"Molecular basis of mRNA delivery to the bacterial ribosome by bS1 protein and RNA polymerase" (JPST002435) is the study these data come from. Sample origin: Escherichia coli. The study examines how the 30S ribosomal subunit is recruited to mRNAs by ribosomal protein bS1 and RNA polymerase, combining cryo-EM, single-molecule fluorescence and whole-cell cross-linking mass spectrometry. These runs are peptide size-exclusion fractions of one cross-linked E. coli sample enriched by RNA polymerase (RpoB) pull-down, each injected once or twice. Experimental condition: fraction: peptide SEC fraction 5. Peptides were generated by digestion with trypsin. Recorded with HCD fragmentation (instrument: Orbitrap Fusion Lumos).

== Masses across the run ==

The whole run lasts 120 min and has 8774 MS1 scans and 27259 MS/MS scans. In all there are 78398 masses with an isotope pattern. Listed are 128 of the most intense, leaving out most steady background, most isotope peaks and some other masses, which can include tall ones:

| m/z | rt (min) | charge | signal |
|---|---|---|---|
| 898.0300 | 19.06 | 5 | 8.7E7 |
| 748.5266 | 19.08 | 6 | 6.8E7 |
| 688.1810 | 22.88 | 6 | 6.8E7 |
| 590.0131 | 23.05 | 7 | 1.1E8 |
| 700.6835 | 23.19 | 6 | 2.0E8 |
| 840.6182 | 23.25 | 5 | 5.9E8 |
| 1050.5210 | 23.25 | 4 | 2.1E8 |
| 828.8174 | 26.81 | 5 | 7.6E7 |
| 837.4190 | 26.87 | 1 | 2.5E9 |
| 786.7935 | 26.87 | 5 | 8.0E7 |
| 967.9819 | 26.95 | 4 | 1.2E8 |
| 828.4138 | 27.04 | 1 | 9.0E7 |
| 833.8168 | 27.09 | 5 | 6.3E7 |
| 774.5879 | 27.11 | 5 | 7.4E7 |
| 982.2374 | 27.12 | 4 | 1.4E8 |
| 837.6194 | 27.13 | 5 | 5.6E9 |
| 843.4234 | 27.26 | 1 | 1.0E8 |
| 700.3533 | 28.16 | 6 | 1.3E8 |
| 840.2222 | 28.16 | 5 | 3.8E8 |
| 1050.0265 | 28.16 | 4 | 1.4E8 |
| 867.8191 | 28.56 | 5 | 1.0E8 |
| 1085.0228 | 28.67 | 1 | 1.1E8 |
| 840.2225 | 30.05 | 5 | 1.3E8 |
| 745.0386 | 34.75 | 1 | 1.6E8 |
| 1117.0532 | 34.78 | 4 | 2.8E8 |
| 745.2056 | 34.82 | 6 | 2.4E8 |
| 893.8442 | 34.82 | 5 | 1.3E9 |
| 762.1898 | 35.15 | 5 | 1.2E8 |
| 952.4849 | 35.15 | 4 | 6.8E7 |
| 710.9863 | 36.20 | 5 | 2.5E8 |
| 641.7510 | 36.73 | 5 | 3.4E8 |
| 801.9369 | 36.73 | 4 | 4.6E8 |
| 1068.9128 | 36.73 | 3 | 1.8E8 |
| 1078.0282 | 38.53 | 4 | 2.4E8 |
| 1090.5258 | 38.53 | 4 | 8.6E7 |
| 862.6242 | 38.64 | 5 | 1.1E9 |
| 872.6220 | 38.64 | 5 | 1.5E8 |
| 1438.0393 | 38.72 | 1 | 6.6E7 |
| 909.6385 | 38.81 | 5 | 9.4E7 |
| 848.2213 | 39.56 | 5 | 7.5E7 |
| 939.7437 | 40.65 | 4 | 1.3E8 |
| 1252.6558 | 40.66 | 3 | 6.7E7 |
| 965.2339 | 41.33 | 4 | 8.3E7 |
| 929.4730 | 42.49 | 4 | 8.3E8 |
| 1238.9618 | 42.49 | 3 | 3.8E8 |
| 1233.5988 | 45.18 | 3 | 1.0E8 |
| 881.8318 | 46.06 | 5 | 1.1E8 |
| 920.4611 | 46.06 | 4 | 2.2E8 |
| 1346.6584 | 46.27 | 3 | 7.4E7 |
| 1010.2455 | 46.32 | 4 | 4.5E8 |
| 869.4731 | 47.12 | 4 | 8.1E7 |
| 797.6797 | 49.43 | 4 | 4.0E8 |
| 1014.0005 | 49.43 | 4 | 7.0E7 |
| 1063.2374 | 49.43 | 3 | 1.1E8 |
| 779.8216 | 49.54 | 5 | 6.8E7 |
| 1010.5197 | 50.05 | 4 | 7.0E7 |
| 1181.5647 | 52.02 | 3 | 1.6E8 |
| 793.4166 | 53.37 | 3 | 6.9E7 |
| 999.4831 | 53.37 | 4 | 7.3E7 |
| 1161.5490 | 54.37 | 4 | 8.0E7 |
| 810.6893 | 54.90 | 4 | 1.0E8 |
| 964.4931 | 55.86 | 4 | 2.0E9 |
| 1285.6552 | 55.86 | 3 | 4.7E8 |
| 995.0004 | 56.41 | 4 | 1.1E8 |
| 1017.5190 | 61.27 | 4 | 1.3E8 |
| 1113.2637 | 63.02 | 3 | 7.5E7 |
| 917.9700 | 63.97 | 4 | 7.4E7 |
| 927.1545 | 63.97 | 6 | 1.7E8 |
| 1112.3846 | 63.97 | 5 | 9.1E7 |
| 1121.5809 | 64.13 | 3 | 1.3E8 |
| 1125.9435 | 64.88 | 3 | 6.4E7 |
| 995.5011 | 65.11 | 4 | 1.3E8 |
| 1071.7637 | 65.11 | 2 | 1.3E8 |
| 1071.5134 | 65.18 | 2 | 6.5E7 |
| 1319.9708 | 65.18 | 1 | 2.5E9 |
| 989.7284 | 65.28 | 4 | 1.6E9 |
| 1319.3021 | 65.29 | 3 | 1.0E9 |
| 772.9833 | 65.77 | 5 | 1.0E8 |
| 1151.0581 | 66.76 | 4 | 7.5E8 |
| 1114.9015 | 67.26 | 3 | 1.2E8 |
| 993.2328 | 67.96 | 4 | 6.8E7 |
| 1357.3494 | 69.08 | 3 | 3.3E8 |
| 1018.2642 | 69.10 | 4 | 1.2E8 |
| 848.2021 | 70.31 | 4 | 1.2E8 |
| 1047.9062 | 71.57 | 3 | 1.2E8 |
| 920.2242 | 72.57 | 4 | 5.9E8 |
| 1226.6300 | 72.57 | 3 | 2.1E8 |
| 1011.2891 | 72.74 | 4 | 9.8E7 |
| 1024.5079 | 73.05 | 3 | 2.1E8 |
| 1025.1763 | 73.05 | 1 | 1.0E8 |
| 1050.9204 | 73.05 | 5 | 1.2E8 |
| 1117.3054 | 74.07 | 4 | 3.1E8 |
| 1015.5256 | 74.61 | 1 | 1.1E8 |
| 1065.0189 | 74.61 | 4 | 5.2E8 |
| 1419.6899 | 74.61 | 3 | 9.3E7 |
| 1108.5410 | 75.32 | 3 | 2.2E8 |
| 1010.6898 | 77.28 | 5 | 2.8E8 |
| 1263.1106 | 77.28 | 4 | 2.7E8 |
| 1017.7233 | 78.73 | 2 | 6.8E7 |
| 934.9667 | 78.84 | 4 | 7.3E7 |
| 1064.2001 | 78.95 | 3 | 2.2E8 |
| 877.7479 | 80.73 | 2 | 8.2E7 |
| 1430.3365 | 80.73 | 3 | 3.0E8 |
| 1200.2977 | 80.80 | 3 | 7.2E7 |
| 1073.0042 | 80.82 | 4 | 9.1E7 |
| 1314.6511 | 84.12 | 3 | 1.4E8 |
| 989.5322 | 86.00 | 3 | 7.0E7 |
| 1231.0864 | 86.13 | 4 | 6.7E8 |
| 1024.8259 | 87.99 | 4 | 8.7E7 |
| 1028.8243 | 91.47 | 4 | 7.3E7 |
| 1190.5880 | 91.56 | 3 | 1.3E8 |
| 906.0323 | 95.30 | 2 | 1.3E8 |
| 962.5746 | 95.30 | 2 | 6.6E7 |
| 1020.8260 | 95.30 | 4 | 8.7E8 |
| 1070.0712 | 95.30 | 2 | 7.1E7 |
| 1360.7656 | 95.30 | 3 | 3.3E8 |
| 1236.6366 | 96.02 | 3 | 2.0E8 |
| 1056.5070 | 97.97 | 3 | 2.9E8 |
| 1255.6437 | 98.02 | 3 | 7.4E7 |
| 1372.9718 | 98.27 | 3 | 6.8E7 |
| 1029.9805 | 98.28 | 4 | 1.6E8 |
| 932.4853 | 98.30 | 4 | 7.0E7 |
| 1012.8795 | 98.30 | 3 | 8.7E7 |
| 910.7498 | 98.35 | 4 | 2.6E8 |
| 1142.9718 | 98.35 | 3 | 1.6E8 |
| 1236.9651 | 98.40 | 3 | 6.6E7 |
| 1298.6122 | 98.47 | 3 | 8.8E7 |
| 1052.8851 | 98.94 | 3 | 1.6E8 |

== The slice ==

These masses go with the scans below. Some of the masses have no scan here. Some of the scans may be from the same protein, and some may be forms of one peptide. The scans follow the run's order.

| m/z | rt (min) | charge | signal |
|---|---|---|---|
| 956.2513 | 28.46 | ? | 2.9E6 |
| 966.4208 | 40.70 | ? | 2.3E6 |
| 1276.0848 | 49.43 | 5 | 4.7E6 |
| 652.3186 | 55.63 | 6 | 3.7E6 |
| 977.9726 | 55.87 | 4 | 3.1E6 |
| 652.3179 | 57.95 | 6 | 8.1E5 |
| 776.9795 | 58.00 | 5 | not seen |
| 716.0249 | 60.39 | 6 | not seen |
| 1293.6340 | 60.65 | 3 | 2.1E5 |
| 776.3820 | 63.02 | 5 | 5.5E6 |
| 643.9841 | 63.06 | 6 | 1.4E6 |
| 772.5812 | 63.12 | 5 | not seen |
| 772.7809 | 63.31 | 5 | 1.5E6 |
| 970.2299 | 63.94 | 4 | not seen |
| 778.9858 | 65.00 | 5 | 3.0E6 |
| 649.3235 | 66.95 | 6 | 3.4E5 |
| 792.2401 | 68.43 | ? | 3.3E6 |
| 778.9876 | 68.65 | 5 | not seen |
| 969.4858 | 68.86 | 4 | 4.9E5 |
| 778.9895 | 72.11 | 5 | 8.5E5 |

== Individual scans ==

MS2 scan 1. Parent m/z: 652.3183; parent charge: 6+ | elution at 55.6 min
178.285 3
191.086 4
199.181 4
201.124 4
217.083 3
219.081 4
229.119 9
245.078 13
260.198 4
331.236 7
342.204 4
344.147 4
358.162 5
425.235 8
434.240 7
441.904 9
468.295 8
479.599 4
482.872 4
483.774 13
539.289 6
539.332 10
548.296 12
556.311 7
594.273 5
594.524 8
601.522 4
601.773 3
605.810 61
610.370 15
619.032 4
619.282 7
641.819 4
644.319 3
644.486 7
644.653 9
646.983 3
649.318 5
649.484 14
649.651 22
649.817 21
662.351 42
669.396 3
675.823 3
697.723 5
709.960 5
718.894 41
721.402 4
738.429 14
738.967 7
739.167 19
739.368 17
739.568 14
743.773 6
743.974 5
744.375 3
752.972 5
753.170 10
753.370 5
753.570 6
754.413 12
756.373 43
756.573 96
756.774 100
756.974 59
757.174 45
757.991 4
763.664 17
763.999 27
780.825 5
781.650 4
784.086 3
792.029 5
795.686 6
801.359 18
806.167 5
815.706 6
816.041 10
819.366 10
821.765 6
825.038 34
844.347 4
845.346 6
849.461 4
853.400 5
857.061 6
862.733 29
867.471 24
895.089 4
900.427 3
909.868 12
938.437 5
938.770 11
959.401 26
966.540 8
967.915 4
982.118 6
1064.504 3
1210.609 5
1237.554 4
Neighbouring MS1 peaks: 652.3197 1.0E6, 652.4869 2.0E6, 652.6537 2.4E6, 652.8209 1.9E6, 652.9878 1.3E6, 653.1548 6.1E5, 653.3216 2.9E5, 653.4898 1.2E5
Sequence: MSM[Oxidation]GHEVVGHW[Dioxidation]FNEEVKENLALLDEVEQAAHALK
P(correct): 65%
Close rivals: M[Oxidation]SMGHEVVGHW[Dioxidation]FNEEVKENLALLDEVEQAAHALK - 5%; something else - 30%
Protein: UPF0231 protein YacL (yacL, P0A8E6), if the peptide is right
Annotation for the leading candidate: a2+ at 191.086, internal EV-CO at 201.124, internal DE-CO at 217.083, b2+ at 219.081, internal EV at 229.119, internal DE at 245.078, y2+ at 260.198, y3+ at 331.236, internal LLD at 342.204, internal DEV at 344.147, internal EEV at 358.162, y8-H2O++ at 425.235, y8++ at 434.240, y12+++ at 441.904, y4+ at 468.295, y13+++ at 479.599, b12+++ at 482.872, y9++ at 483.774, y10-H2O++ at 539.289, y5+ at 539.332, y10++ at 548.296, y11++ at 605.810, y6+ at 610.370, prec-H2O^6 at 649.318, prec-NH3^6 at 649.484, prec-NH3^6 isotope at 649.651, prec-NH3^6 2nd isotope at 649.817, y12++ at 662.351, y19+++ at 697.723, y13++ at 718.894, y7-NH3+ at 721.402, y7+ at 738.429, y14++ at 754.413, b19+++ at 763.664, b19+++ isotope at 763.999, b13++ at 780.825, b20+++ at 801.359, y22+++ at 821.765, b21+++ at 825.038, b14++ at 845.346, y8-H2O+ at 849.461, b22+++ at 862.733, y8+ at 867.471, b23+++ at 900.427, b15++ at 909.868, b24+++ at 938.770, b16++ at 959.401, y9+ at 966.540, y11+ at 1210.609

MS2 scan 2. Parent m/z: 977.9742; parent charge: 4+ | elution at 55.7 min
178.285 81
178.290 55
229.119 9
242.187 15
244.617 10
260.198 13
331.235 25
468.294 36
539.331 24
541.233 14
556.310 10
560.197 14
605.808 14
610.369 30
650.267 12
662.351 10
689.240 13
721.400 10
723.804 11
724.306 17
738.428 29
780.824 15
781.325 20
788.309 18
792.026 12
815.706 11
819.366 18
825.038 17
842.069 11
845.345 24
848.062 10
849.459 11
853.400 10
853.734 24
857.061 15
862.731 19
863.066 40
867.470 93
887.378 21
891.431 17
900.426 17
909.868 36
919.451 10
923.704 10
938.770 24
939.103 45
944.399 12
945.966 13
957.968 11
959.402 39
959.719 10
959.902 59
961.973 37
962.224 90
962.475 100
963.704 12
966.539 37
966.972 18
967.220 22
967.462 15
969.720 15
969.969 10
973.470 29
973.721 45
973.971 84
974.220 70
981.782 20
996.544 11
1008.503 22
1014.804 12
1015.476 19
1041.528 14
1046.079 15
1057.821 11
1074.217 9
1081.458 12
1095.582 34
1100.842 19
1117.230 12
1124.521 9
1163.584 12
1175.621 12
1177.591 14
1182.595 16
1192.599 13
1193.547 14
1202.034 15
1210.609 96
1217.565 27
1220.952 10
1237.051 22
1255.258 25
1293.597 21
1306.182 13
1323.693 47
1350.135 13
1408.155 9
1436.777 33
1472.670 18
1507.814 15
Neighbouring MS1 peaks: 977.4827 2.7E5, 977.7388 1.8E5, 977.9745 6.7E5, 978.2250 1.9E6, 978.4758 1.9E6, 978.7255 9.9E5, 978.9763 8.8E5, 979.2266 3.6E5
Sequence: M[Oxidation]SMGHEVVGHW[Dioxidation]FNEEVKENLALLDEVEQAAHALK
P(correct): 50%
Close rivals: MSM[Oxidation]GHEVVGHW[Dioxidation]FNEEVKENLALLDEVEQAAHALK - 35%
Protein: UPF0231 protein YacL (yacL, P0A8E6)
Annotation for the leading candidate: internal EV at 229.119, y2-H2O+ at 242.187, y2+ at 260.198, y3+ at 331.235, y4+ at 468.294, y5+ at 539.331, b10++ at 541.233, b5+ at 560.197, y11++ at 605.808, y6+ at 610.369, b11++ at 650.267, y12++ at 662.351, b6+ at 689.240, y7-NH3+ at 721.400, b12++ at 723.804, b7-CH4SO+ at 724.306, y7+ at 738.428, b13++ at 780.824, b13++ isotope at 781.325, b7+ at 788.309, b21+++ at 825.038, b14++ at 845.345, y8-H2O+ at 849.459, b22+++ at 862.731, b22+++ isotope at 863.066, y8+ at 867.470, b8+ at 887.378, b23+++ at 900.426, b15++ at 909.868, y32++++ at 919.451, b24+++ at 938.770, b24+++ isotope at 939.103, b9+ at 944.399, b16++ at 959.402, b16++ isotope at 959.902, prec-CH4SO++++ at 961.973, prec-CH4SO++++ isotope at 962.224, prec-CH4SO++++ 2nd isotope at 962.475, y9+ at 966.539, prec-H2O++++ at 973.470, prec-NH3++++ at 973.721, prec-NH3++++ isotope at 973.971, prec-NH3++++ 2nd isotope at 974.220, b25+++ at 981.782, y18++ at 996.544, b26+++ at 1014.804, y19++ at 1046.079, b27+++ at 1057.821, y28+++ at 1074.217, b10+ at 1081.458, y10+ at 1095.582, y29+++ at 1117.230, y11-H2O+ at 1192.599, b31+++ at 1193.547, y11+ at 1210.609, b21++ at 1237.051, b22++ at 1293.597, y12+ at 1323.693, b23++ at 1350.135, y13+ at 1436.777, y14+ at 1507.814

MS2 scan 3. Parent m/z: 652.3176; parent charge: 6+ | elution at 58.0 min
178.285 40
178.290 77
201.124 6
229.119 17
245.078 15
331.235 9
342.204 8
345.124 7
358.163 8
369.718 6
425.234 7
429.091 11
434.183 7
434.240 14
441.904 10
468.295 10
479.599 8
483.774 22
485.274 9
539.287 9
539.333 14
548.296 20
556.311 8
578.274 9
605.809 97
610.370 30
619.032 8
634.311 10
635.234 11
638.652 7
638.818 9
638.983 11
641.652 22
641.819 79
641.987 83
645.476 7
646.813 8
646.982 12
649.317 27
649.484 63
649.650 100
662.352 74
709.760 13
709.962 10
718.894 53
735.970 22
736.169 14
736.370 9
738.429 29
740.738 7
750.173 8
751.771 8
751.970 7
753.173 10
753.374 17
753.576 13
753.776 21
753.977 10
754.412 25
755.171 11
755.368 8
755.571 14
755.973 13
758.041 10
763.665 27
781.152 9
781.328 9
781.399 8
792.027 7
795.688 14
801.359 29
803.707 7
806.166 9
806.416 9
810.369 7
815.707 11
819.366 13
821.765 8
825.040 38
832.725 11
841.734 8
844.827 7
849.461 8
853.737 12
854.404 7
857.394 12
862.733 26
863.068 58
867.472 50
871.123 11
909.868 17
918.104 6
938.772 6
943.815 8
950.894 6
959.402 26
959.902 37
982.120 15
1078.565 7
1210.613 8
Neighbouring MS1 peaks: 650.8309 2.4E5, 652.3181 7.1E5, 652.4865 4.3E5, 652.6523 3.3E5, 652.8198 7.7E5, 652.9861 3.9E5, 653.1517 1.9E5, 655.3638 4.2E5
Sequence: MSM[Oxidation]GHEVVGHW[Dioxidation]FNEEVKENLALLDEVEQAAHALK
P(correct): 50%
Close rivals: M[Oxidation]SMGHEVVGHW[Dioxidation]FNEEVKENLALLDEVEQAAHALK - 30%; something else - 20%
Protein: UPF0231 protein YacL (yacL, P0A8E6), if the peptide is right
Annotation for the leading candidate: internal EV-CO at 201.124, internal EV at 229.119, internal DE at 245.078, y3+ at 331.235, internal LLD at 342.204, b6++ at 345.124, internal EEV at 358.163, y7++ at 369.718, y8-H2O++ at 425.234, y8++ at 434.240, y12+++ at 441.904, y4+ at 468.295, y13+++ at 479.599, y9++ at 483.774, internal KENL at 485.274, y10-H2O++ at 539.287, y5+ at 539.333, y10++ at 548.296, y11++ at 605.809, y6+ at 610.370, prec-CH4SO^6 at 641.652, prec-CH4SO^6 isotope at 641.819, prec-CH4SO^6 2nd isotope at 641.987, prec-H2O^6 at 649.317, prec-NH3^6 at 649.484, prec-NH3^6 isotope at 649.650, y12++ at 662.352, y13++ at 718.894, y7+ at 738.429, y20+++ at 740.738, y14++ at 754.412, b19+++ at 763.665, b20+++ at 801.359, y22+++ at 821.765, b21+++ at 825.040, y8-H2O+ at 849.461, b22+++ at 862.733, b22+++ isotope at 863.068, y8+ at 867.472, b15++ at 909.868, b24+++ at 938.772, b16-NH3++ at 950.894, b16++ at 959.402, b16++ isotope at 959.902, y10-NH3+ at 1078.565, y11+ at 1210.613

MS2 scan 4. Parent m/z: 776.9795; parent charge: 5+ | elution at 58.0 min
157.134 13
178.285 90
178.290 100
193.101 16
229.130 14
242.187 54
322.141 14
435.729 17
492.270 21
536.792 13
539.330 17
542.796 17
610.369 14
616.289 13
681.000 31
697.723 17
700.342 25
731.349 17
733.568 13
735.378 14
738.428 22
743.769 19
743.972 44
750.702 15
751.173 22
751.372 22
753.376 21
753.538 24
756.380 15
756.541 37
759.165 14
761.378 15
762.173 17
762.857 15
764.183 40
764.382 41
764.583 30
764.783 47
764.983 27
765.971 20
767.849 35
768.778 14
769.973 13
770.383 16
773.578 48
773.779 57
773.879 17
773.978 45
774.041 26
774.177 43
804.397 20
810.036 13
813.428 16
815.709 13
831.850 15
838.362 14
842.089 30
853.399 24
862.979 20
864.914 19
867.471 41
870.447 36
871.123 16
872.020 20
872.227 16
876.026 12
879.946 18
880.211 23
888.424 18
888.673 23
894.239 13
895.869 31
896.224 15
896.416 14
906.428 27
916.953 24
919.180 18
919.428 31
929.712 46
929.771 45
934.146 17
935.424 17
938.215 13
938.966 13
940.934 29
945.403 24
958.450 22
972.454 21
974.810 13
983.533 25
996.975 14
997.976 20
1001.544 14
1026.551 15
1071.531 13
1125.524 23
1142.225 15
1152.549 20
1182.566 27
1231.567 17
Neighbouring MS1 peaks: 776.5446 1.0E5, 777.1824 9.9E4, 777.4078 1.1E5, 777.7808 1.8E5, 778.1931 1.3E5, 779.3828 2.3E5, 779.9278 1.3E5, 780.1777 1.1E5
Sequence: MSM[Oxidation]GHEVVGHW[Trp->Kynurenin]FNEEVKENLALLDEVEQAAHALK
P(correct): 25%
Close rivals: M[Oxidation]SMGHEVVGHW[Trp->Kynurenin]FNEEVKENLALLDEVEQAAHALK - 10%; something else - 65%
Protein: UPF0231 protein YacL (yacL, P0A8E6), if the peptide is right
Annotation for the leading candidate: y2-H2O+ at 242.187, y5+ at 539.330, y6+ at 610.369, y19+++ at 697.723, y7+ at 738.428, prec-CH4SO^5 at 764.183, prec-CH4SO^5 isotope at 764.382, prec-CH4SO^5 2nd isotope at 764.583, prec-CH4SO^5 3rd isotope at 764.783, prec-NH3^5 at 773.578, prec-NH3^5 isotope at 773.779, prec-NH3^5 2nd isotope at 773.978, prec-NH3^5 3rd isotope at 774.177, b21+++ at 815.709, b22+++ at 853.399, y8+ at 867.471, b15++ at 895.869, y24+++ at 934.146, b16++ at 945.403, b25+++ at 972.454

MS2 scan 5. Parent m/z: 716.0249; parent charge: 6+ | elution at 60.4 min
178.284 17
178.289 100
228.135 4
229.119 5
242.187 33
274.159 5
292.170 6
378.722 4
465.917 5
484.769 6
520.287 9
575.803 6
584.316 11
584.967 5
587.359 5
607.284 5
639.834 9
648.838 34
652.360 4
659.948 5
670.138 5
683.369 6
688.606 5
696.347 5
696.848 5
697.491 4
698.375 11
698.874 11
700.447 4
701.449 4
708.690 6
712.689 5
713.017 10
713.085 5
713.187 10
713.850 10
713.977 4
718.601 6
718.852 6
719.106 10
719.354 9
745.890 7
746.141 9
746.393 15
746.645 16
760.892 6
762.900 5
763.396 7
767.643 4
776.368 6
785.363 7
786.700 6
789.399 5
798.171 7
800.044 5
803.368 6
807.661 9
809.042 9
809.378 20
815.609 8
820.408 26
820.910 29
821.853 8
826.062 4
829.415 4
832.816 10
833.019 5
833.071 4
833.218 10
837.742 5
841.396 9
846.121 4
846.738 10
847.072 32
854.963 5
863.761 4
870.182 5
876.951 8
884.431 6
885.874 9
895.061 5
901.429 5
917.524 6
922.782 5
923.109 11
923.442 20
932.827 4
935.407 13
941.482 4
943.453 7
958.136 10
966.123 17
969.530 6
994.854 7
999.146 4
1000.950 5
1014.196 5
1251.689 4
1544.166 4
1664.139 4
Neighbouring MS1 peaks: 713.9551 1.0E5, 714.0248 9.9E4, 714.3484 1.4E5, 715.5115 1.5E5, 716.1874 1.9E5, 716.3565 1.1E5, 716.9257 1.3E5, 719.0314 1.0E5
Sequence: MSMGHEVVGHWFNEEVKENLALLDEVEQAAHALKGSER picked at isotope +1
P(correct): 85%
Close rivals: something else - 15%
Protein: UPF0231 protein YacL (yacL, P0A8E6)
Annotation: y13+++ at 465.917, y9++ at 484.769, y10++ at 520.287, y11-NH3++ at 575.803, y11++ at 584.316, y16+++ at 584.967, y12-H2O++ at 639.834, y12++ at 648.838, y13++ at 698.375, y13++ isotope at 698.874, prec-NH3^6 at 713.017, prec-NH3^6 isotope at 713.187, y14++ at 762.900, y14++ isotope at 763.396, b20+++ at 785.363, b21+++ at 809.042, b21+++ isotope at 809.378, y15++ at 820.408, y15++ isotope at 820.910, b22+++ at 846.738, b22+++ isotope at 847.072, y16++ at 876.951, b23+++ at 884.431, b15++ at 885.874, b24+++ at 922.782, b24+++ isotope at 923.109, b24+++ 2nd isotope at 923.442, b16++ at 935.407

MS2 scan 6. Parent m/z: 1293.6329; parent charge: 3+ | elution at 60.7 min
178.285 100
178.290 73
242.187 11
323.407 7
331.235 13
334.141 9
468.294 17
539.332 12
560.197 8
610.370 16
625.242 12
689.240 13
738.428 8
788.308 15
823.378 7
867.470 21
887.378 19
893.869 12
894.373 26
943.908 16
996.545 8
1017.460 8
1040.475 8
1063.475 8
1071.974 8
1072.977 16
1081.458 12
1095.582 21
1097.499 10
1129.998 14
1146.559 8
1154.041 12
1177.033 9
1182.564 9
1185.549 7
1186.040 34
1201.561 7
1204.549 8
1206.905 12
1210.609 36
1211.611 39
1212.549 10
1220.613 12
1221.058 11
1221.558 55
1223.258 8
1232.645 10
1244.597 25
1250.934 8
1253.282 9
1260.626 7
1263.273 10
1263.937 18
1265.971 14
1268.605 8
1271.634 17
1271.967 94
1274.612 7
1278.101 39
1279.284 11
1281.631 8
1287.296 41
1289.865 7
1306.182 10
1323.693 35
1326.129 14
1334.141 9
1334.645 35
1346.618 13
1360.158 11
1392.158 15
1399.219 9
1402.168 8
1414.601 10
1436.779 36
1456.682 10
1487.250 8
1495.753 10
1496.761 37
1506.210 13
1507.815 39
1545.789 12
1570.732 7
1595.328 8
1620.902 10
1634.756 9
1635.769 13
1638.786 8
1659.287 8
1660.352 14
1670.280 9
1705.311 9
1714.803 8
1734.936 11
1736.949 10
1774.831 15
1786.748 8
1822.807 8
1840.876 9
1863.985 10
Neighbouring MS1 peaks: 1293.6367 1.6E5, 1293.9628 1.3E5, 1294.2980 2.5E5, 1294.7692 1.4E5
Sequence: M[Oxidation]SMGHEVVGHWFN[Deamidated]EEVKENLALLDEVEQAAHALK picked at isotope +1
P(correct): 80%
Close rivals: MSM[Oxidation]GHEVVGHWFNEEVKENLALLDEVEQAAHALK picked at isotope +2 - 5%; something else - 15%
Protein: UPF0231 protein YacL (yacL, P0A8E6)
Annotation for the leading candidate: y2-H2O+ at 242.187, y3+ at 331.235, y4+ at 468.294, y5+ at 539.332, b5+ at 560.197, y6+ at 610.370, b6-CH4SO+ at 625.242, b6+ at 689.240, y7+ at 738.428, b7+ at 788.308, b8-CH4SO+ at 823.378, y8+ at 867.470, b8+ at 887.378, b15++ at 894.373, b16++ at 943.908, y18++ at 996.545, b10-CH4SO+ at 1017.460, b18-H2O++ at 1063.475, b10+ at 1081.458, y10+ at 1095.582, b20-H2O++ at 1177.033, b20++ at 1186.040, y11+ at 1210.609, y11+ isotope at 1211.611, b21-H2O++ at 1212.549, b21++ at 1221.558, y22++ at 1232.645, prec-CH4SO+++ at 1271.967, b22++ at 1278.101, prec-H2O+++ at 1287.296, y23++ at 1306.182, y12+ at 1323.693, b23-NH3++ at 1326.129, b23++ at 1334.645, b24++ at 1392.158, y24++ at 1399.219, b12+ at 1414.601, y13+ at 1436.779, b25++ at 1456.682, y26-H2O++ at 1487.250, b26++ at 1506.210, y14+ at 1507.815, y27++ at 1545.789, b27++ at 1570.732, y28++ at 1595.328, y15+ at 1620.902, b28++ at 1634.756, b29++ at 1670.280, y16+ at 1734.936, y17+ at 1863.985

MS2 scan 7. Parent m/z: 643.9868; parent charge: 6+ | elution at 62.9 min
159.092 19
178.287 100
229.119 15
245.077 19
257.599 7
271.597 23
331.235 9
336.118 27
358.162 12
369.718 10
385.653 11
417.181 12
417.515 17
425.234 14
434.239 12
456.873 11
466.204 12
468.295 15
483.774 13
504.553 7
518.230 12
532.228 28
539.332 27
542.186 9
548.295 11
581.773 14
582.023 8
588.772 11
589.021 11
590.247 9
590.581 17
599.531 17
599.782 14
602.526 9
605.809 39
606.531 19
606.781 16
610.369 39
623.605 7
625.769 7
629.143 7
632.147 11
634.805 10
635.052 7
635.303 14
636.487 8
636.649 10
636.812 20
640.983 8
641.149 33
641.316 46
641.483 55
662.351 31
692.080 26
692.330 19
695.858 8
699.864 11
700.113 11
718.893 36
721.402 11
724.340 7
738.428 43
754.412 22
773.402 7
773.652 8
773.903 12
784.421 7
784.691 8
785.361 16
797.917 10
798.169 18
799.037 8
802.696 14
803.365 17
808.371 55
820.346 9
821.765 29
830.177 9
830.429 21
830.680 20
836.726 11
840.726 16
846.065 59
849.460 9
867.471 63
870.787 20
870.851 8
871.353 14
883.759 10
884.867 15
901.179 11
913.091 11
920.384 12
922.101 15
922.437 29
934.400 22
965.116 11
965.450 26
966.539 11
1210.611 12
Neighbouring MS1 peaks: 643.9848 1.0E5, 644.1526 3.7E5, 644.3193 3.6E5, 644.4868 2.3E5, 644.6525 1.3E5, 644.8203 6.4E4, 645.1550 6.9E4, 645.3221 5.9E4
Sequence: MS[Dehydrated]M[Oxidation]GHEVVGHWFNEEVKENLALLDEVEQAAHALK
P(correct): 55%
Close rivals: M[Oxidation]S[Dehydrated]MGHEVVGHWFNEEVKENLALLDEVEQAAHALK - 30%; something else - 15%
Protein: UPF0231 protein YacL (yacL, P0A8E6)
Annotation for the leading candidate: Imm-W at 159.092, internal EV at 229.119, internal DE at 245.077, b5++ at 271.597, y3+ at 331.235, b6++ at 336.118, internal EEV at 358.162, y7++ at 369.718, b7++ at 385.653, b11+++ at 417.181, b11+++ isotope at 417.515, y8-H2O++ at 425.234, y8++ at 434.239, b12+++ at 466.204, y4+ at 468.295, y9++ at 483.774, b10++ at 532.228, y5+ at 539.332, b5+ at 542.186, y10++ at 548.295, b15+++ at 590.247, b15+++ isotope at 590.581, y11++ at 605.809, y6+ at 610.369, prec-H2O^6 at 640.983, prec-NH3^6 at 641.149, prec-NH3^6 isotope at 641.316, prec-NH3^6 2nd isotope at 641.483, y12++ at 662.351, y13++ at 718.893, y7-NH3+ at 721.402, y7+ at 738.428, y14++ at 754.412, b20+++ at 784.691, b21+++ at 808.371, b14++ at 820.346, y22+++ at 821.765, b22+++ at 846.065, y8-H2O+ at 849.460, y8+ at 867.471, y23+++ at 870.787, b23+++ at 883.759, b15++ at 884.867, b24+++ at 922.101, b24+++ isotope at 922.437, b16++ at 934.400, b25+++ at 965.116, b25+++ isotope at 965.450, y9+ at 966.539, y11+ at 1210.611

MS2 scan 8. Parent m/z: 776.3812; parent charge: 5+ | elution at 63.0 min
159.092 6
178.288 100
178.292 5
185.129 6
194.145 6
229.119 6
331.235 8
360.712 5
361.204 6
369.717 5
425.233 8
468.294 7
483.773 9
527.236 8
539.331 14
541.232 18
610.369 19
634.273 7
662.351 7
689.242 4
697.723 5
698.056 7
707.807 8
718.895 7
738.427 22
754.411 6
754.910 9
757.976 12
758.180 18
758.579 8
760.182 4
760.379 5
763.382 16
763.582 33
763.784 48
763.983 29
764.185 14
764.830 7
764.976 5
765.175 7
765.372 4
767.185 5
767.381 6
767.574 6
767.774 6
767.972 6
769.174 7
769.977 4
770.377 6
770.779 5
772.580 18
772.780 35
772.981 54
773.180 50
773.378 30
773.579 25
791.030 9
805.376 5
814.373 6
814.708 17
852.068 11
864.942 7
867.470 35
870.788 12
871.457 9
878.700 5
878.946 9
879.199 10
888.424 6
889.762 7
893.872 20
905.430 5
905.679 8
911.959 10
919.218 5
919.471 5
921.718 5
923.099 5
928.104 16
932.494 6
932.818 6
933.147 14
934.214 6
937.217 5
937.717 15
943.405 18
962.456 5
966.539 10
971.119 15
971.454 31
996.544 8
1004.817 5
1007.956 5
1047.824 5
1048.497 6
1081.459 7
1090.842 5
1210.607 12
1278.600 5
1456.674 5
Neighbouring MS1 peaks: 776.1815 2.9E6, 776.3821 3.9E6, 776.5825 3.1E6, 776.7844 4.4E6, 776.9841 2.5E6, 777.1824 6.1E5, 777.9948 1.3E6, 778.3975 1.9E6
Sequence: M[Oxidation]SMGHEVVGHWFNEEVKENLALLDEVEQAAHALK picked at isotope +1
P(correct): 85%
Close rivals: something else - 15%
Protein: UPF0231 protein YacL (yacL, P0A8E6)
Annotation: Imm-W at 159.092, y3+ at 331.235, y7-NH3++ at 361.204, y7++ at 369.717, y8-H2O++ at 425.233, y4+ at 468.294, y9++ at 483.773, y5+ at 539.331, b10++ at 541.232, y6+ at 610.369, b11++ at 634.273, y12++ at 662.351, b6+ at 689.242, y19+++ at 697.723, y19+++ isotope at 698.056, b12++ at 707.807, y13++ at 718.895, y7+ at 738.427, y14++ at 754.411, y14++ isotope at 754.910, prec-CH4SO^5 at 763.382, prec-CH4SO^5 isotope at 763.582, prec-CH4SO^5 2nd isotope at 763.784, prec-CH4SO^5 3rd isotope at 763.983, b13++ at 764.830, prec-H2O^5 at 772.580, prec-NH3^5 at 772.780, prec-NH3^5 isotope at 772.981, prec-NH3^5 2nd isotope at 773.180, prec-NH3^5 3rd isotope at 773.378, b21+++ at 814.373, b21+++ isotope at 814.708, b22+++ at 852.068, y8+ at 867.470, y23+++ at 870.788, b23+++ at 889.762, b15++ at 893.872, b24+++ at 928.104, y17++ at 932.494, y24+++ at 932.818, y24+++ isotope at 933.147, b16++ at 943.405, y9+ at 966.539, b25+++ at 971.119, b25+++ isotope at 971.454, y18++ at 996.544, b10+ at 1081.459, y11+ at 1210.607

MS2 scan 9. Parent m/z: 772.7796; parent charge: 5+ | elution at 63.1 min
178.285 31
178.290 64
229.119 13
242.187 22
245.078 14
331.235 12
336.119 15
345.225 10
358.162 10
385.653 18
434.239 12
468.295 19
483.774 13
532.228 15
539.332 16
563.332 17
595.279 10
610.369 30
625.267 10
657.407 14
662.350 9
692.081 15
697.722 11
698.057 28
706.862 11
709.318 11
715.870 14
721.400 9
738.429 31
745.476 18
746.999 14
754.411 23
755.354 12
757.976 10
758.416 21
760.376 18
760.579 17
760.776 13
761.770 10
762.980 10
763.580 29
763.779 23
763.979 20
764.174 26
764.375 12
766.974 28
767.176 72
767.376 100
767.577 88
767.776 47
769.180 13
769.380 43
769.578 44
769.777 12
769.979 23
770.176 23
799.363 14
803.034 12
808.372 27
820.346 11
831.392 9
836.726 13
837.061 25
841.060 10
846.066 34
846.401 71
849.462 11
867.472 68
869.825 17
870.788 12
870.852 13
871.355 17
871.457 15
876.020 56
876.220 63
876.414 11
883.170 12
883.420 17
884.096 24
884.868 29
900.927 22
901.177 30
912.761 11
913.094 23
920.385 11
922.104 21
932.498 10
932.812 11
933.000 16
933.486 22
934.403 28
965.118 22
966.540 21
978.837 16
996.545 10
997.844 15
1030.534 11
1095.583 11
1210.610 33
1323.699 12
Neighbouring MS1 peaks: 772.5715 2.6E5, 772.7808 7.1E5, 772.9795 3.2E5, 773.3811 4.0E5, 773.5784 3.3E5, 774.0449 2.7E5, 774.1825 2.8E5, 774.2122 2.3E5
Sequence: unassigned

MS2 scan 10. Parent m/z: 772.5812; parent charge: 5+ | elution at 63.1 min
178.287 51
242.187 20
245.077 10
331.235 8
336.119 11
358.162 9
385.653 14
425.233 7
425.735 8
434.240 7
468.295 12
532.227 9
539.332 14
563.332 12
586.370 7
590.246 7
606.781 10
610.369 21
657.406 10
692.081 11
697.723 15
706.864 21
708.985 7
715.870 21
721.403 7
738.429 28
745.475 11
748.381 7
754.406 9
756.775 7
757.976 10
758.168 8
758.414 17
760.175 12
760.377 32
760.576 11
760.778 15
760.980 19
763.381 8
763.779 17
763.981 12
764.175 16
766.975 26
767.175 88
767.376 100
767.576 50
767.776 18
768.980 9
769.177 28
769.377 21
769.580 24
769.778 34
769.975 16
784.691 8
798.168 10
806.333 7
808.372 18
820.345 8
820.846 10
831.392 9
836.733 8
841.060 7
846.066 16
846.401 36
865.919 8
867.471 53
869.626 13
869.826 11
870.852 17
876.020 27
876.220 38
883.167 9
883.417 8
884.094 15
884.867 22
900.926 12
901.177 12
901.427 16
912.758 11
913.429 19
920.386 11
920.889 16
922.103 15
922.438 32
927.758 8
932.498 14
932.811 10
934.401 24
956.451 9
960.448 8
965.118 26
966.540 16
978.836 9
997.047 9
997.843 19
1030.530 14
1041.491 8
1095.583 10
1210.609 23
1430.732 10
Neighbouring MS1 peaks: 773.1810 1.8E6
Sequence: MS[Dehydrated]M[Oxidation]GHEVVGHWFNEEVKENLALLDEVEQAAHALK
P(correct): 35%
Close rivals: M[Oxidation]S[Dehydrated]MGHEVVGHWFNEEVKENLALLDEVEQAAHALK - 30%; M[Oxidation]SMGHE[Dehydrated]VVGHWFNEEVKENLALLDEVEQAAHALK - 20%; something else - 15%
Protein: UPF0231 protein YacL (yacL, P0A8E6)
Annotation for the leading candidate: y2-H2O+ at 242.187, y3+ at 331.235, b6++ at 336.119, internal EEV at 358.162, b7++ at 385.653, y8-H2O++ at 425.233, y8-H2O++ isotope at 425.735, y8++ at 434.240, y4+ at 468.295, b10++ at 532.227, y5+ at 539.332, b15+++ at 590.246, y6+ at 610.369, y19+++ at 697.723, b18+++ at 708.985, y7-NH3+ at 721.403, y7+ at 738.429, y14++ at 754.406, prec-H2O^5 at 768.980, prec-NH3^5 at 769.177, prec-NH3^5 isotope at 769.377, prec-NH3^5 2nd isotope at 769.580, prec-NH3^5 3rd isotope at 769.778, b20+++ at 784.691, b21+++ at 808.372, b14++ at 820.345, b14++ isotope at 820.846, b22+++ at 846.066, b22+++ isotope at 846.401, y8+ at 867.471, b15++ at 884.867, b24+++ at 922.103, b24+++ isotope at 922.438, y17++ at 932.498, y24+++ at 932.811, b16++ at 934.401, b25+++ at 965.118, y9+ at 966.540, y27+++ at 1030.530, y10+ at 1095.583, y11+ at 1210.609

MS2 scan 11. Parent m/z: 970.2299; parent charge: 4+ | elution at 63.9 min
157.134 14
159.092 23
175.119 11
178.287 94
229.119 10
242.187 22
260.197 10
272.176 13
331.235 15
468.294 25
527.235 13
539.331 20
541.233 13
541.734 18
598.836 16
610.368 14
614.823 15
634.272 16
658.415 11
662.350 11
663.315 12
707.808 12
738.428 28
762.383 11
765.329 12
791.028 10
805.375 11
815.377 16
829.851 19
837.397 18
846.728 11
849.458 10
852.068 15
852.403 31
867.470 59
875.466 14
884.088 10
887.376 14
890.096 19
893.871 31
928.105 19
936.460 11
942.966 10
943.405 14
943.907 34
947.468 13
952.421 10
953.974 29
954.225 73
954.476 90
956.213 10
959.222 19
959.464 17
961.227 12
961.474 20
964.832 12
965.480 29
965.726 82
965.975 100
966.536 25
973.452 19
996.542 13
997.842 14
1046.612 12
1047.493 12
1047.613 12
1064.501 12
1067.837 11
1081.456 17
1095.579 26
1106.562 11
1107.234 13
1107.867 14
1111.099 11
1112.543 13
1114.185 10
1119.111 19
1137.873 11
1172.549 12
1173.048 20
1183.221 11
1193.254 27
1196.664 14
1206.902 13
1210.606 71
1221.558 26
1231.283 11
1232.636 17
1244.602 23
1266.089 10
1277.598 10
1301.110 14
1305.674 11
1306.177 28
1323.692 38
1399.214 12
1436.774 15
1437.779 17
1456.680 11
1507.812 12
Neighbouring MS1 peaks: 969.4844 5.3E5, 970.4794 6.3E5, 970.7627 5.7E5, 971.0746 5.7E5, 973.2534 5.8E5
Sequence: M[Oxidation]SMGHEVVGHWFNEEVKENLALLDEVEQAAHALK picked at isotope +1
P(correct): 65%
Close rivals: M[Oxidation]SMGHEVVGHWFNEEVKEN[Deamidated]LALLDEVEQAAHALK - 10%; MSM[Oxidation]GHEVVGHWFNEEVKEN[Deamidated]LALLDEVEQAAHALK - 5%; something else - 20%
Protein: UPF0231 protein YacL (yacL, P0A8E6)
Annotation for the leading candidate: Imm-W at 159.092, y2-H2O+ at 242.187, y2+ at 260.197, y3+ at 331.235, y4+ at 468.294, y5+ at 539.331, b10++ at 541.233, b10++ isotope at 541.734, y6+ at 610.368, b11++ at 634.272, y12++ at 662.350, b12++ at 707.808, y7+ at 738.428, y8-H2O+ at 849.458, b22+++ at 852.068, b22+++ isotope at 852.403, y8+ at 867.470, b8+ at 887.376, b15++ at 893.871, b24+++ at 928.105, b16++ at 943.405, b16++ isotope at 943.907, prec-CH4SO++++ at 953.974, prec-CH4SO++++ isotope at 954.225, prec-CH4SO++++ 2nd isotope at 954.476, prec-H2O++++ at 965.480, prec-NH3++++ at 965.726, prec-NH3++++ isotope at 965.975, y9+ at 966.536, y18++ at 996.542, b10+ at 1081.456, y10+ at 1095.579, y29+++ at 1106.562, y11+ at 1210.606, b22++ at 1277.598, y23++ at 1305.674, y23++ isotope at 1306.177, y12+ at 1323.692, y13+ at 1436.774, y13+ isotope at 1437.779, y14+ at 1507.812

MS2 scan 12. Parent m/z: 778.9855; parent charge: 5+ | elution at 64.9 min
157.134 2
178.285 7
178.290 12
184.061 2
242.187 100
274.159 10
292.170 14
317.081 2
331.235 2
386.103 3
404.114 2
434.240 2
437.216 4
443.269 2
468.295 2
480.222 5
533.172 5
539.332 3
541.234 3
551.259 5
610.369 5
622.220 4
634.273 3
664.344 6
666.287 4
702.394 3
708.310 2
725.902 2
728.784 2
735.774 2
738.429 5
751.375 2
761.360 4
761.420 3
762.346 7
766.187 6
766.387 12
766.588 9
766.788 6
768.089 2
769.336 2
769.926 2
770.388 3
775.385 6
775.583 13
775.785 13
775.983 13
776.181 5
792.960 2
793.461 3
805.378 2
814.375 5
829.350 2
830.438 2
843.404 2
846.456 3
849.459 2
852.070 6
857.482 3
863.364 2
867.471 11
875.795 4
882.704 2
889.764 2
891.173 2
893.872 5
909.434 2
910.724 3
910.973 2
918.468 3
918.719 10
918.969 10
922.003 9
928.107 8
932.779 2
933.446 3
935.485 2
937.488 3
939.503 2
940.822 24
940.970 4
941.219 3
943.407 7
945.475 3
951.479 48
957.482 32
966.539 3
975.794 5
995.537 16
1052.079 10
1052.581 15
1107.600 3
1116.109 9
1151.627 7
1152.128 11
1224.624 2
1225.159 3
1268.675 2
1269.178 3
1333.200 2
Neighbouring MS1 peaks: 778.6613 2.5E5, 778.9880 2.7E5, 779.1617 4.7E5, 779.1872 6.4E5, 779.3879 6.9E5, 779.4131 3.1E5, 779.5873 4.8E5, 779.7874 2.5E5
Sequence: M[Oxidation]SMGHEVVGHWFNEEVKENLALLDE[Methyl]VEQAAHALK
P(correct): 40%
Close rivals: MSM[Oxidation]GHEVVGHWFNEEVKENLALLDE[Methyl]VEQAAHALK - 30%; M[Oxidation]SMGHEVVGHWFNEEVKENLALLD[Methyl]EVEQAAHALK - 15%; something else - 15%
Protein: UPF0231 protein YacL (yacL, P0A8E6)
Annotation for the leading candidate: y2-H2O+ at 242.187, y3+ at 331.235, y8++ at 434.240, y4+ at 468.295, y5+ at 539.332, b10++ at 541.234, y6+ at 610.369, b11++ at 634.273, y19+++ at 702.394, y13++ at 725.902, y7+ at 738.429, y14++ at 761.420, prec-CH4SO^5 at 766.187, prec-CH4SO^5 isotope at 766.387, prec-CH4SO^5 2nd isotope at 766.588, prec-CH4SO^5 3rd isotope at 766.788, prec-H2O^5 at 775.385, prec-NH3^5 at 775.583, prec-NH3^5 isotope at 775.785, prec-NH3^5 2nd isotope at 775.983, prec-NH3^5 3rd isotope at 776.181, b21+++ at 814.375, b14++ at 829.350, y8-H2O+ at 849.459, b22+++ at 852.070, y8+ at 867.471, b23+++ at 889.764, b15++ at 893.872, b24+++ at 928.107, y24+++ at 937.488, y17++ at 939.503, b16++ at 943.407, y9+ at 966.539, b25+++ at 975.794, y11+ at 1224.624

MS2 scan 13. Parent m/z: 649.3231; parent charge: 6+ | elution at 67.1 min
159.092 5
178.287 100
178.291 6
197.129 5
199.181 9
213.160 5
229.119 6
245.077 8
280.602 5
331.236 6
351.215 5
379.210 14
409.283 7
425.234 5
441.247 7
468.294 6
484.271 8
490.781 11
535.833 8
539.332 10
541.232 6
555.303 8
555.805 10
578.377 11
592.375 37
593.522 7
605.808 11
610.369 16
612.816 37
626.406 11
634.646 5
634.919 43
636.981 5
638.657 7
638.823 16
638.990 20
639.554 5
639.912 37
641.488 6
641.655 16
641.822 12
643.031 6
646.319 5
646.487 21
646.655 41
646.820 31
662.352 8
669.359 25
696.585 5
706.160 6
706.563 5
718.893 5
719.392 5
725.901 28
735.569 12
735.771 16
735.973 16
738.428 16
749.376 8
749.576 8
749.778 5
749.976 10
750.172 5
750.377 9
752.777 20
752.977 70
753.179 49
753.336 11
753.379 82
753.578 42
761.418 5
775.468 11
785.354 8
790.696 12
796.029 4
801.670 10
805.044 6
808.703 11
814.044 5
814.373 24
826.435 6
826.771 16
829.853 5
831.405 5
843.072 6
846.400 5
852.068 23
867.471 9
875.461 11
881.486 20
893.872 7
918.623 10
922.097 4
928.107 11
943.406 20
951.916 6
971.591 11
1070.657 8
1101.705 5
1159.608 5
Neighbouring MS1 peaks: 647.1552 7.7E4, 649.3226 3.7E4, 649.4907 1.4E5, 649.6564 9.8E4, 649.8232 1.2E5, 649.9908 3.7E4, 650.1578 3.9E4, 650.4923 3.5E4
Sequence: MSM[Oxidation]GHEVVGHWFNEEVKENLALLDEVE[Methyl]QAAHALK
P(correct): 70%
Close rivals: M[Oxidation]SMGHEVVGHWFNEEVKENLALLDEVE[Methyl]QAAHALK - 15%; something else - 15%
Protein: UPF0231 protein YacL (yacL, P0A8E6)
Annotation for the leading candidate: Imm-W at 159.092, b5++ at 280.602, y3+ at 331.236, y8++ at 441.247, y4+ at 468.294, y13+++ at 484.271, y9++ at 490.781, y5+ at 539.332, b10++ at 541.232, y10++ at 555.303, y10++ isotope at 555.805, y6+ at 610.369, y11++ at 612.816, prec-CH4SO^6 at 638.657, prec-CH4SO^6 isotope at 638.823, prec-CH4SO^6 2nd isotope at 638.990, prec-H2O^6 at 646.319, prec-NH3^6 at 646.487, prec-NH3^6 isotope at 646.655, prec-NH3^6 2nd isotope at 646.820, y12++ at 669.359, y13++ at 725.901, y7+ at 738.428, y14++ at 761.418, b20+++ at 790.696, b21+++ at 814.373, y22+++ at 826.435, y22+++ isotope at 826.771, b22+++ at 852.068, y23+++ at 875.461, y8+ at 881.486, b15++ at 893.872, b24+++ at 928.107, b16++ at 943.406

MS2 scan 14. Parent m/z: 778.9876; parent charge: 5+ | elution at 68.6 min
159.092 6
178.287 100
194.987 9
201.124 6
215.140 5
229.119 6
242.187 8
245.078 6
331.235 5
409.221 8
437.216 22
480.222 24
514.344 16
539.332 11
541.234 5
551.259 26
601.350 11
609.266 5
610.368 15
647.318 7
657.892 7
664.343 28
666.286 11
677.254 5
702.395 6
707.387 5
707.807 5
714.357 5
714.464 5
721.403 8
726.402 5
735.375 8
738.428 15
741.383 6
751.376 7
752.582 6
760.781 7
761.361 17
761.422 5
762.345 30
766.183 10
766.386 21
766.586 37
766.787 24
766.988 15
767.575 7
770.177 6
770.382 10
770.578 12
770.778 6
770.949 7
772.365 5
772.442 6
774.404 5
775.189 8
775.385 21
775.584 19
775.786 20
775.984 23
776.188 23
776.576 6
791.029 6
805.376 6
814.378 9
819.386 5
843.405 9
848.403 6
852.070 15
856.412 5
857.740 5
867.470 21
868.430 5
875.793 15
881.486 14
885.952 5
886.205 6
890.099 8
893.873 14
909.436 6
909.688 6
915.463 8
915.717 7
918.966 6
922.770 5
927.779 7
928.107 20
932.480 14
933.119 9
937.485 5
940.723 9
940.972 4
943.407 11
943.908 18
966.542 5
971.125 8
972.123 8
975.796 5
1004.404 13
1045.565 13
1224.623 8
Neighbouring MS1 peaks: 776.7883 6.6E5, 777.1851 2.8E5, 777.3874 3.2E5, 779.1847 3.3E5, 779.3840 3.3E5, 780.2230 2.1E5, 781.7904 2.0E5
Sequence: no reliable match

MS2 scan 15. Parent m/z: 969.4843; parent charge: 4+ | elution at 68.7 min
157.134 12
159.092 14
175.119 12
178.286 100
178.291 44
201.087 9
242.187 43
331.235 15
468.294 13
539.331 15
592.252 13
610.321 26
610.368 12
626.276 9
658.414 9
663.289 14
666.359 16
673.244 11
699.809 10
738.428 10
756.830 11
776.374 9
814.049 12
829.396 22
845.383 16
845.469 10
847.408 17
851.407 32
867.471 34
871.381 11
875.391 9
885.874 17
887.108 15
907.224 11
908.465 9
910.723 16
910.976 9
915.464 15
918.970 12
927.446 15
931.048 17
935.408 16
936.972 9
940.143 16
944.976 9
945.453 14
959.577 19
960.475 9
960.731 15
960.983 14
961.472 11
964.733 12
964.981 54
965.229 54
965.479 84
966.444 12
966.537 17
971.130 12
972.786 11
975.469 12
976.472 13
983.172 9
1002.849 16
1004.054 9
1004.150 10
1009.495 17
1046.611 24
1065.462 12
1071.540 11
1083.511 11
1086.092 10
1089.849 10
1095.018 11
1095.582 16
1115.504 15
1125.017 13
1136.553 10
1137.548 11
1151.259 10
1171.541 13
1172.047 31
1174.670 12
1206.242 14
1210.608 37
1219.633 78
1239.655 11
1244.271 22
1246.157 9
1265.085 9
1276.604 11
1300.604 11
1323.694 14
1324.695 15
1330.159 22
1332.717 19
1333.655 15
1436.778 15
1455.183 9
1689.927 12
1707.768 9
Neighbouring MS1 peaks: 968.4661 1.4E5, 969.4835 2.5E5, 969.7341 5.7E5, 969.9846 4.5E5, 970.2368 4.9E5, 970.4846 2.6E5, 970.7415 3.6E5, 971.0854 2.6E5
Sequence: MSMGHEVVGHWFNEEVKE[Methyl]NLALLDEVEQAAHALK
P(correct): 70%
Close rivals: MSMGHEVVGHWFNEEVK[Methyl]ENLALLDEVEQAAHALK - 15%; something else - 15%
Protein: UPF0231 protein YacL (yacL, P0A8E6)
Annotation for the leading candidate: Imm-W at 159.092, y2-H2O+ at 242.187, y3+ at 331.235, y4+ at 468.294, y5+ at 539.331, y6+ at 610.368, b11++ at 626.276, b6+ at 673.244, b12++ at 699.809, y7+ at 738.428, b13++ at 756.830, b22+++ at 851.407, y8+ at 867.471, b8+ at 871.381, b15++ at 885.874, b24+++ at 927.446, b16++ at 935.408, prec-H2O++++ at 964.981, prec-NH3++++ at 965.229, prec-NH3++++ isotope at 965.479, y9+ at 966.537, y25+++ at 983.172, b10+ at 1065.462, y10+ at 1095.582, y11+ at 1210.608, b22++ at 1276.604, y12+ at 1323.694, y12+ isotope at 1324.695, y13+ at 1436.778, b25++ at 1455.183

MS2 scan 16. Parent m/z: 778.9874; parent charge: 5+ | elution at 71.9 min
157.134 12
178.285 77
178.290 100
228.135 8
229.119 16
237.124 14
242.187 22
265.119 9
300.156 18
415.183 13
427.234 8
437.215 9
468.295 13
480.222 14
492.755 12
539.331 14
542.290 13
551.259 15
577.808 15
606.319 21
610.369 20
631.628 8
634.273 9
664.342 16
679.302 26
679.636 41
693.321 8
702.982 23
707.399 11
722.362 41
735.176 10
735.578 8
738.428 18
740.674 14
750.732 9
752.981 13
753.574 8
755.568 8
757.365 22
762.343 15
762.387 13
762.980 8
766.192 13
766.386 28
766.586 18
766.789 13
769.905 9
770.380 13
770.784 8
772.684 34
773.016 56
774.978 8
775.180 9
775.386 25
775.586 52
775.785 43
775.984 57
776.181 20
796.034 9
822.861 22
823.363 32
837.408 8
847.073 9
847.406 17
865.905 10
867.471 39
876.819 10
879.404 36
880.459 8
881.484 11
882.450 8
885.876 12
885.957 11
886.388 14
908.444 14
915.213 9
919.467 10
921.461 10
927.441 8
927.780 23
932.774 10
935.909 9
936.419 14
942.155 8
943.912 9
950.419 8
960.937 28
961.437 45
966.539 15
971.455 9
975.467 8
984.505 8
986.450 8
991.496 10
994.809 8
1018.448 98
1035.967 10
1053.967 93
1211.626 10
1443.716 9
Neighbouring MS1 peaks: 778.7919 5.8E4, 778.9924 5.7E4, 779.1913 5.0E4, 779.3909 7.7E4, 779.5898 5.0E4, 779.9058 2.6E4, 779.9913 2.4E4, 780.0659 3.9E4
Sequence: MSM[Oxidation]GHEVVGHWFNE[Methyl]EVKENLALLDEVEQAAHALK
P(correct): 15%
Close rivals: M[Oxidation]SMGHEVVGHWFNE[Methyl]EVKENLALLDEVEQAAHALK - 5%; M[Oxidation]SMGHEVVGHWFNEE[Methyl]VKENLALLDEVEQAAHALK - 5%; something else - 75%
Protein: UPF0231 protein YacL (yacL, P0A8E6), if the peptide is right
Annotation for the leading candidate: y2-H2O+ at 242.187, y4+ at 468.295, y5+ at 539.331, y6+ at 610.369, b11++ at 634.273, y7+ at 738.428, prec-H2O^5 at 775.386, prec-NH3^5 at 775.586, prec-NH3^5 isotope at 775.785, prec-NH3^5 2nd isotope at 775.984, prec-NH3^5 3rd isotope at 776.181, y8+ at 867.471, b24+++ at 932.774, b16++ at 950.419, y9+ at 966.539

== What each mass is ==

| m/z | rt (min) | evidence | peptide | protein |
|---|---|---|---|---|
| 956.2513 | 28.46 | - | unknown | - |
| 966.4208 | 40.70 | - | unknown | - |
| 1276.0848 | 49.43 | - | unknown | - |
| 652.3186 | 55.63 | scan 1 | MSM[Oxidation]GHEVVGHW[Dioxidation]FNEEVKENLALLDEVEQAAHALK (uncertain) | yacL, if the peptide is right |
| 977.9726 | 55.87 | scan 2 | M[Oxidation]SMGHEVVGHW[Dioxidation]FNEEVKENLALLDEVEQAAHALK (site uncertain) | yacL |
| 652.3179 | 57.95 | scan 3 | MSM[Oxidation]GHEVVGHW[Dioxidation]FNEEVKENLALLDEVEQAAHALK (uncertain) | yacL, if the peptide is right |
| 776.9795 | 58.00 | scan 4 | MSM[Oxidation]GHEVVGHW[Trp->Kynurenin]FNEEVKENLALLDEVEQAAHALK (only a guess) | yacL, if the peptide is right |
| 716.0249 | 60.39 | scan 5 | MSMGHEVVGHWFNEEVKENLALLDEVEQAAHALKGSER picked at isotope +1 | yacL |
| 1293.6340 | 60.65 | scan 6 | M[Oxidation]SMGHEVVGHWFN[Deamidated]EEVKENLALLDEVEQAAHALK picked at isotope +1 (modification uncertain) | yacL |
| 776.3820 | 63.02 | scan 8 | M[Oxidation]SMGHEVVGHWFNEEVKENLALLDEVEQAAHALK picked at isotope +1 | yacL |
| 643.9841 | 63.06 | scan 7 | MS[Dehydrated]M[Oxidation]GHEVVGHWFNEEVKENLALLDEVEQAAHALK (site uncertain) | yacL |
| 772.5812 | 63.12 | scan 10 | MS[Dehydrated]M[Oxidation]GHEVVGHWFNEEVKENLALLDEVEQAAHALK (site uncertain) | yacL |
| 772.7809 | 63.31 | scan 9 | unknown | - |
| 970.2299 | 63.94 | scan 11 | M[Oxidation]SMGHEVVGHWFNEEVKENLALLDEVEQAAHALK picked at isotope +1 (modification uncertain) | yacL |
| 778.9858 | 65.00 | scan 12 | M[Oxidation]SMGHEVVGHWFNEEVKENLALLDE[Methyl]VEQAAHALK (site uncertain) | yacL |
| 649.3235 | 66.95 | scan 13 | MSM[Oxidation]GHEVVGHWFNEEVKENLALLDEVE[Methyl]QAAHALK (site uncertain) | yacL |
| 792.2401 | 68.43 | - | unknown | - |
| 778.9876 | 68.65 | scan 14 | unknown | - |
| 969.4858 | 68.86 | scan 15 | MSMGHEVVGHWFNEEVKE[Methyl]NLALLDEVEQAAHALK (site uncertain) | yacL |
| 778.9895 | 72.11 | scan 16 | MSM[Oxidation]GHEVVGHWFNE[Methyl]EVKENLALLDEVEQAAHALK (only a guess) | yacL, if the peptide is right |

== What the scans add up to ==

- Scans 2, 5, 6, 7, 8, 10, 11, 12, 13 and 15: 2 peptides of UPF0231 protein YacL (yacL, P0A8E6). These scans cover residues 17-54 of its 120 residues. Scans 1, 3, 4 and 16 may belong here too.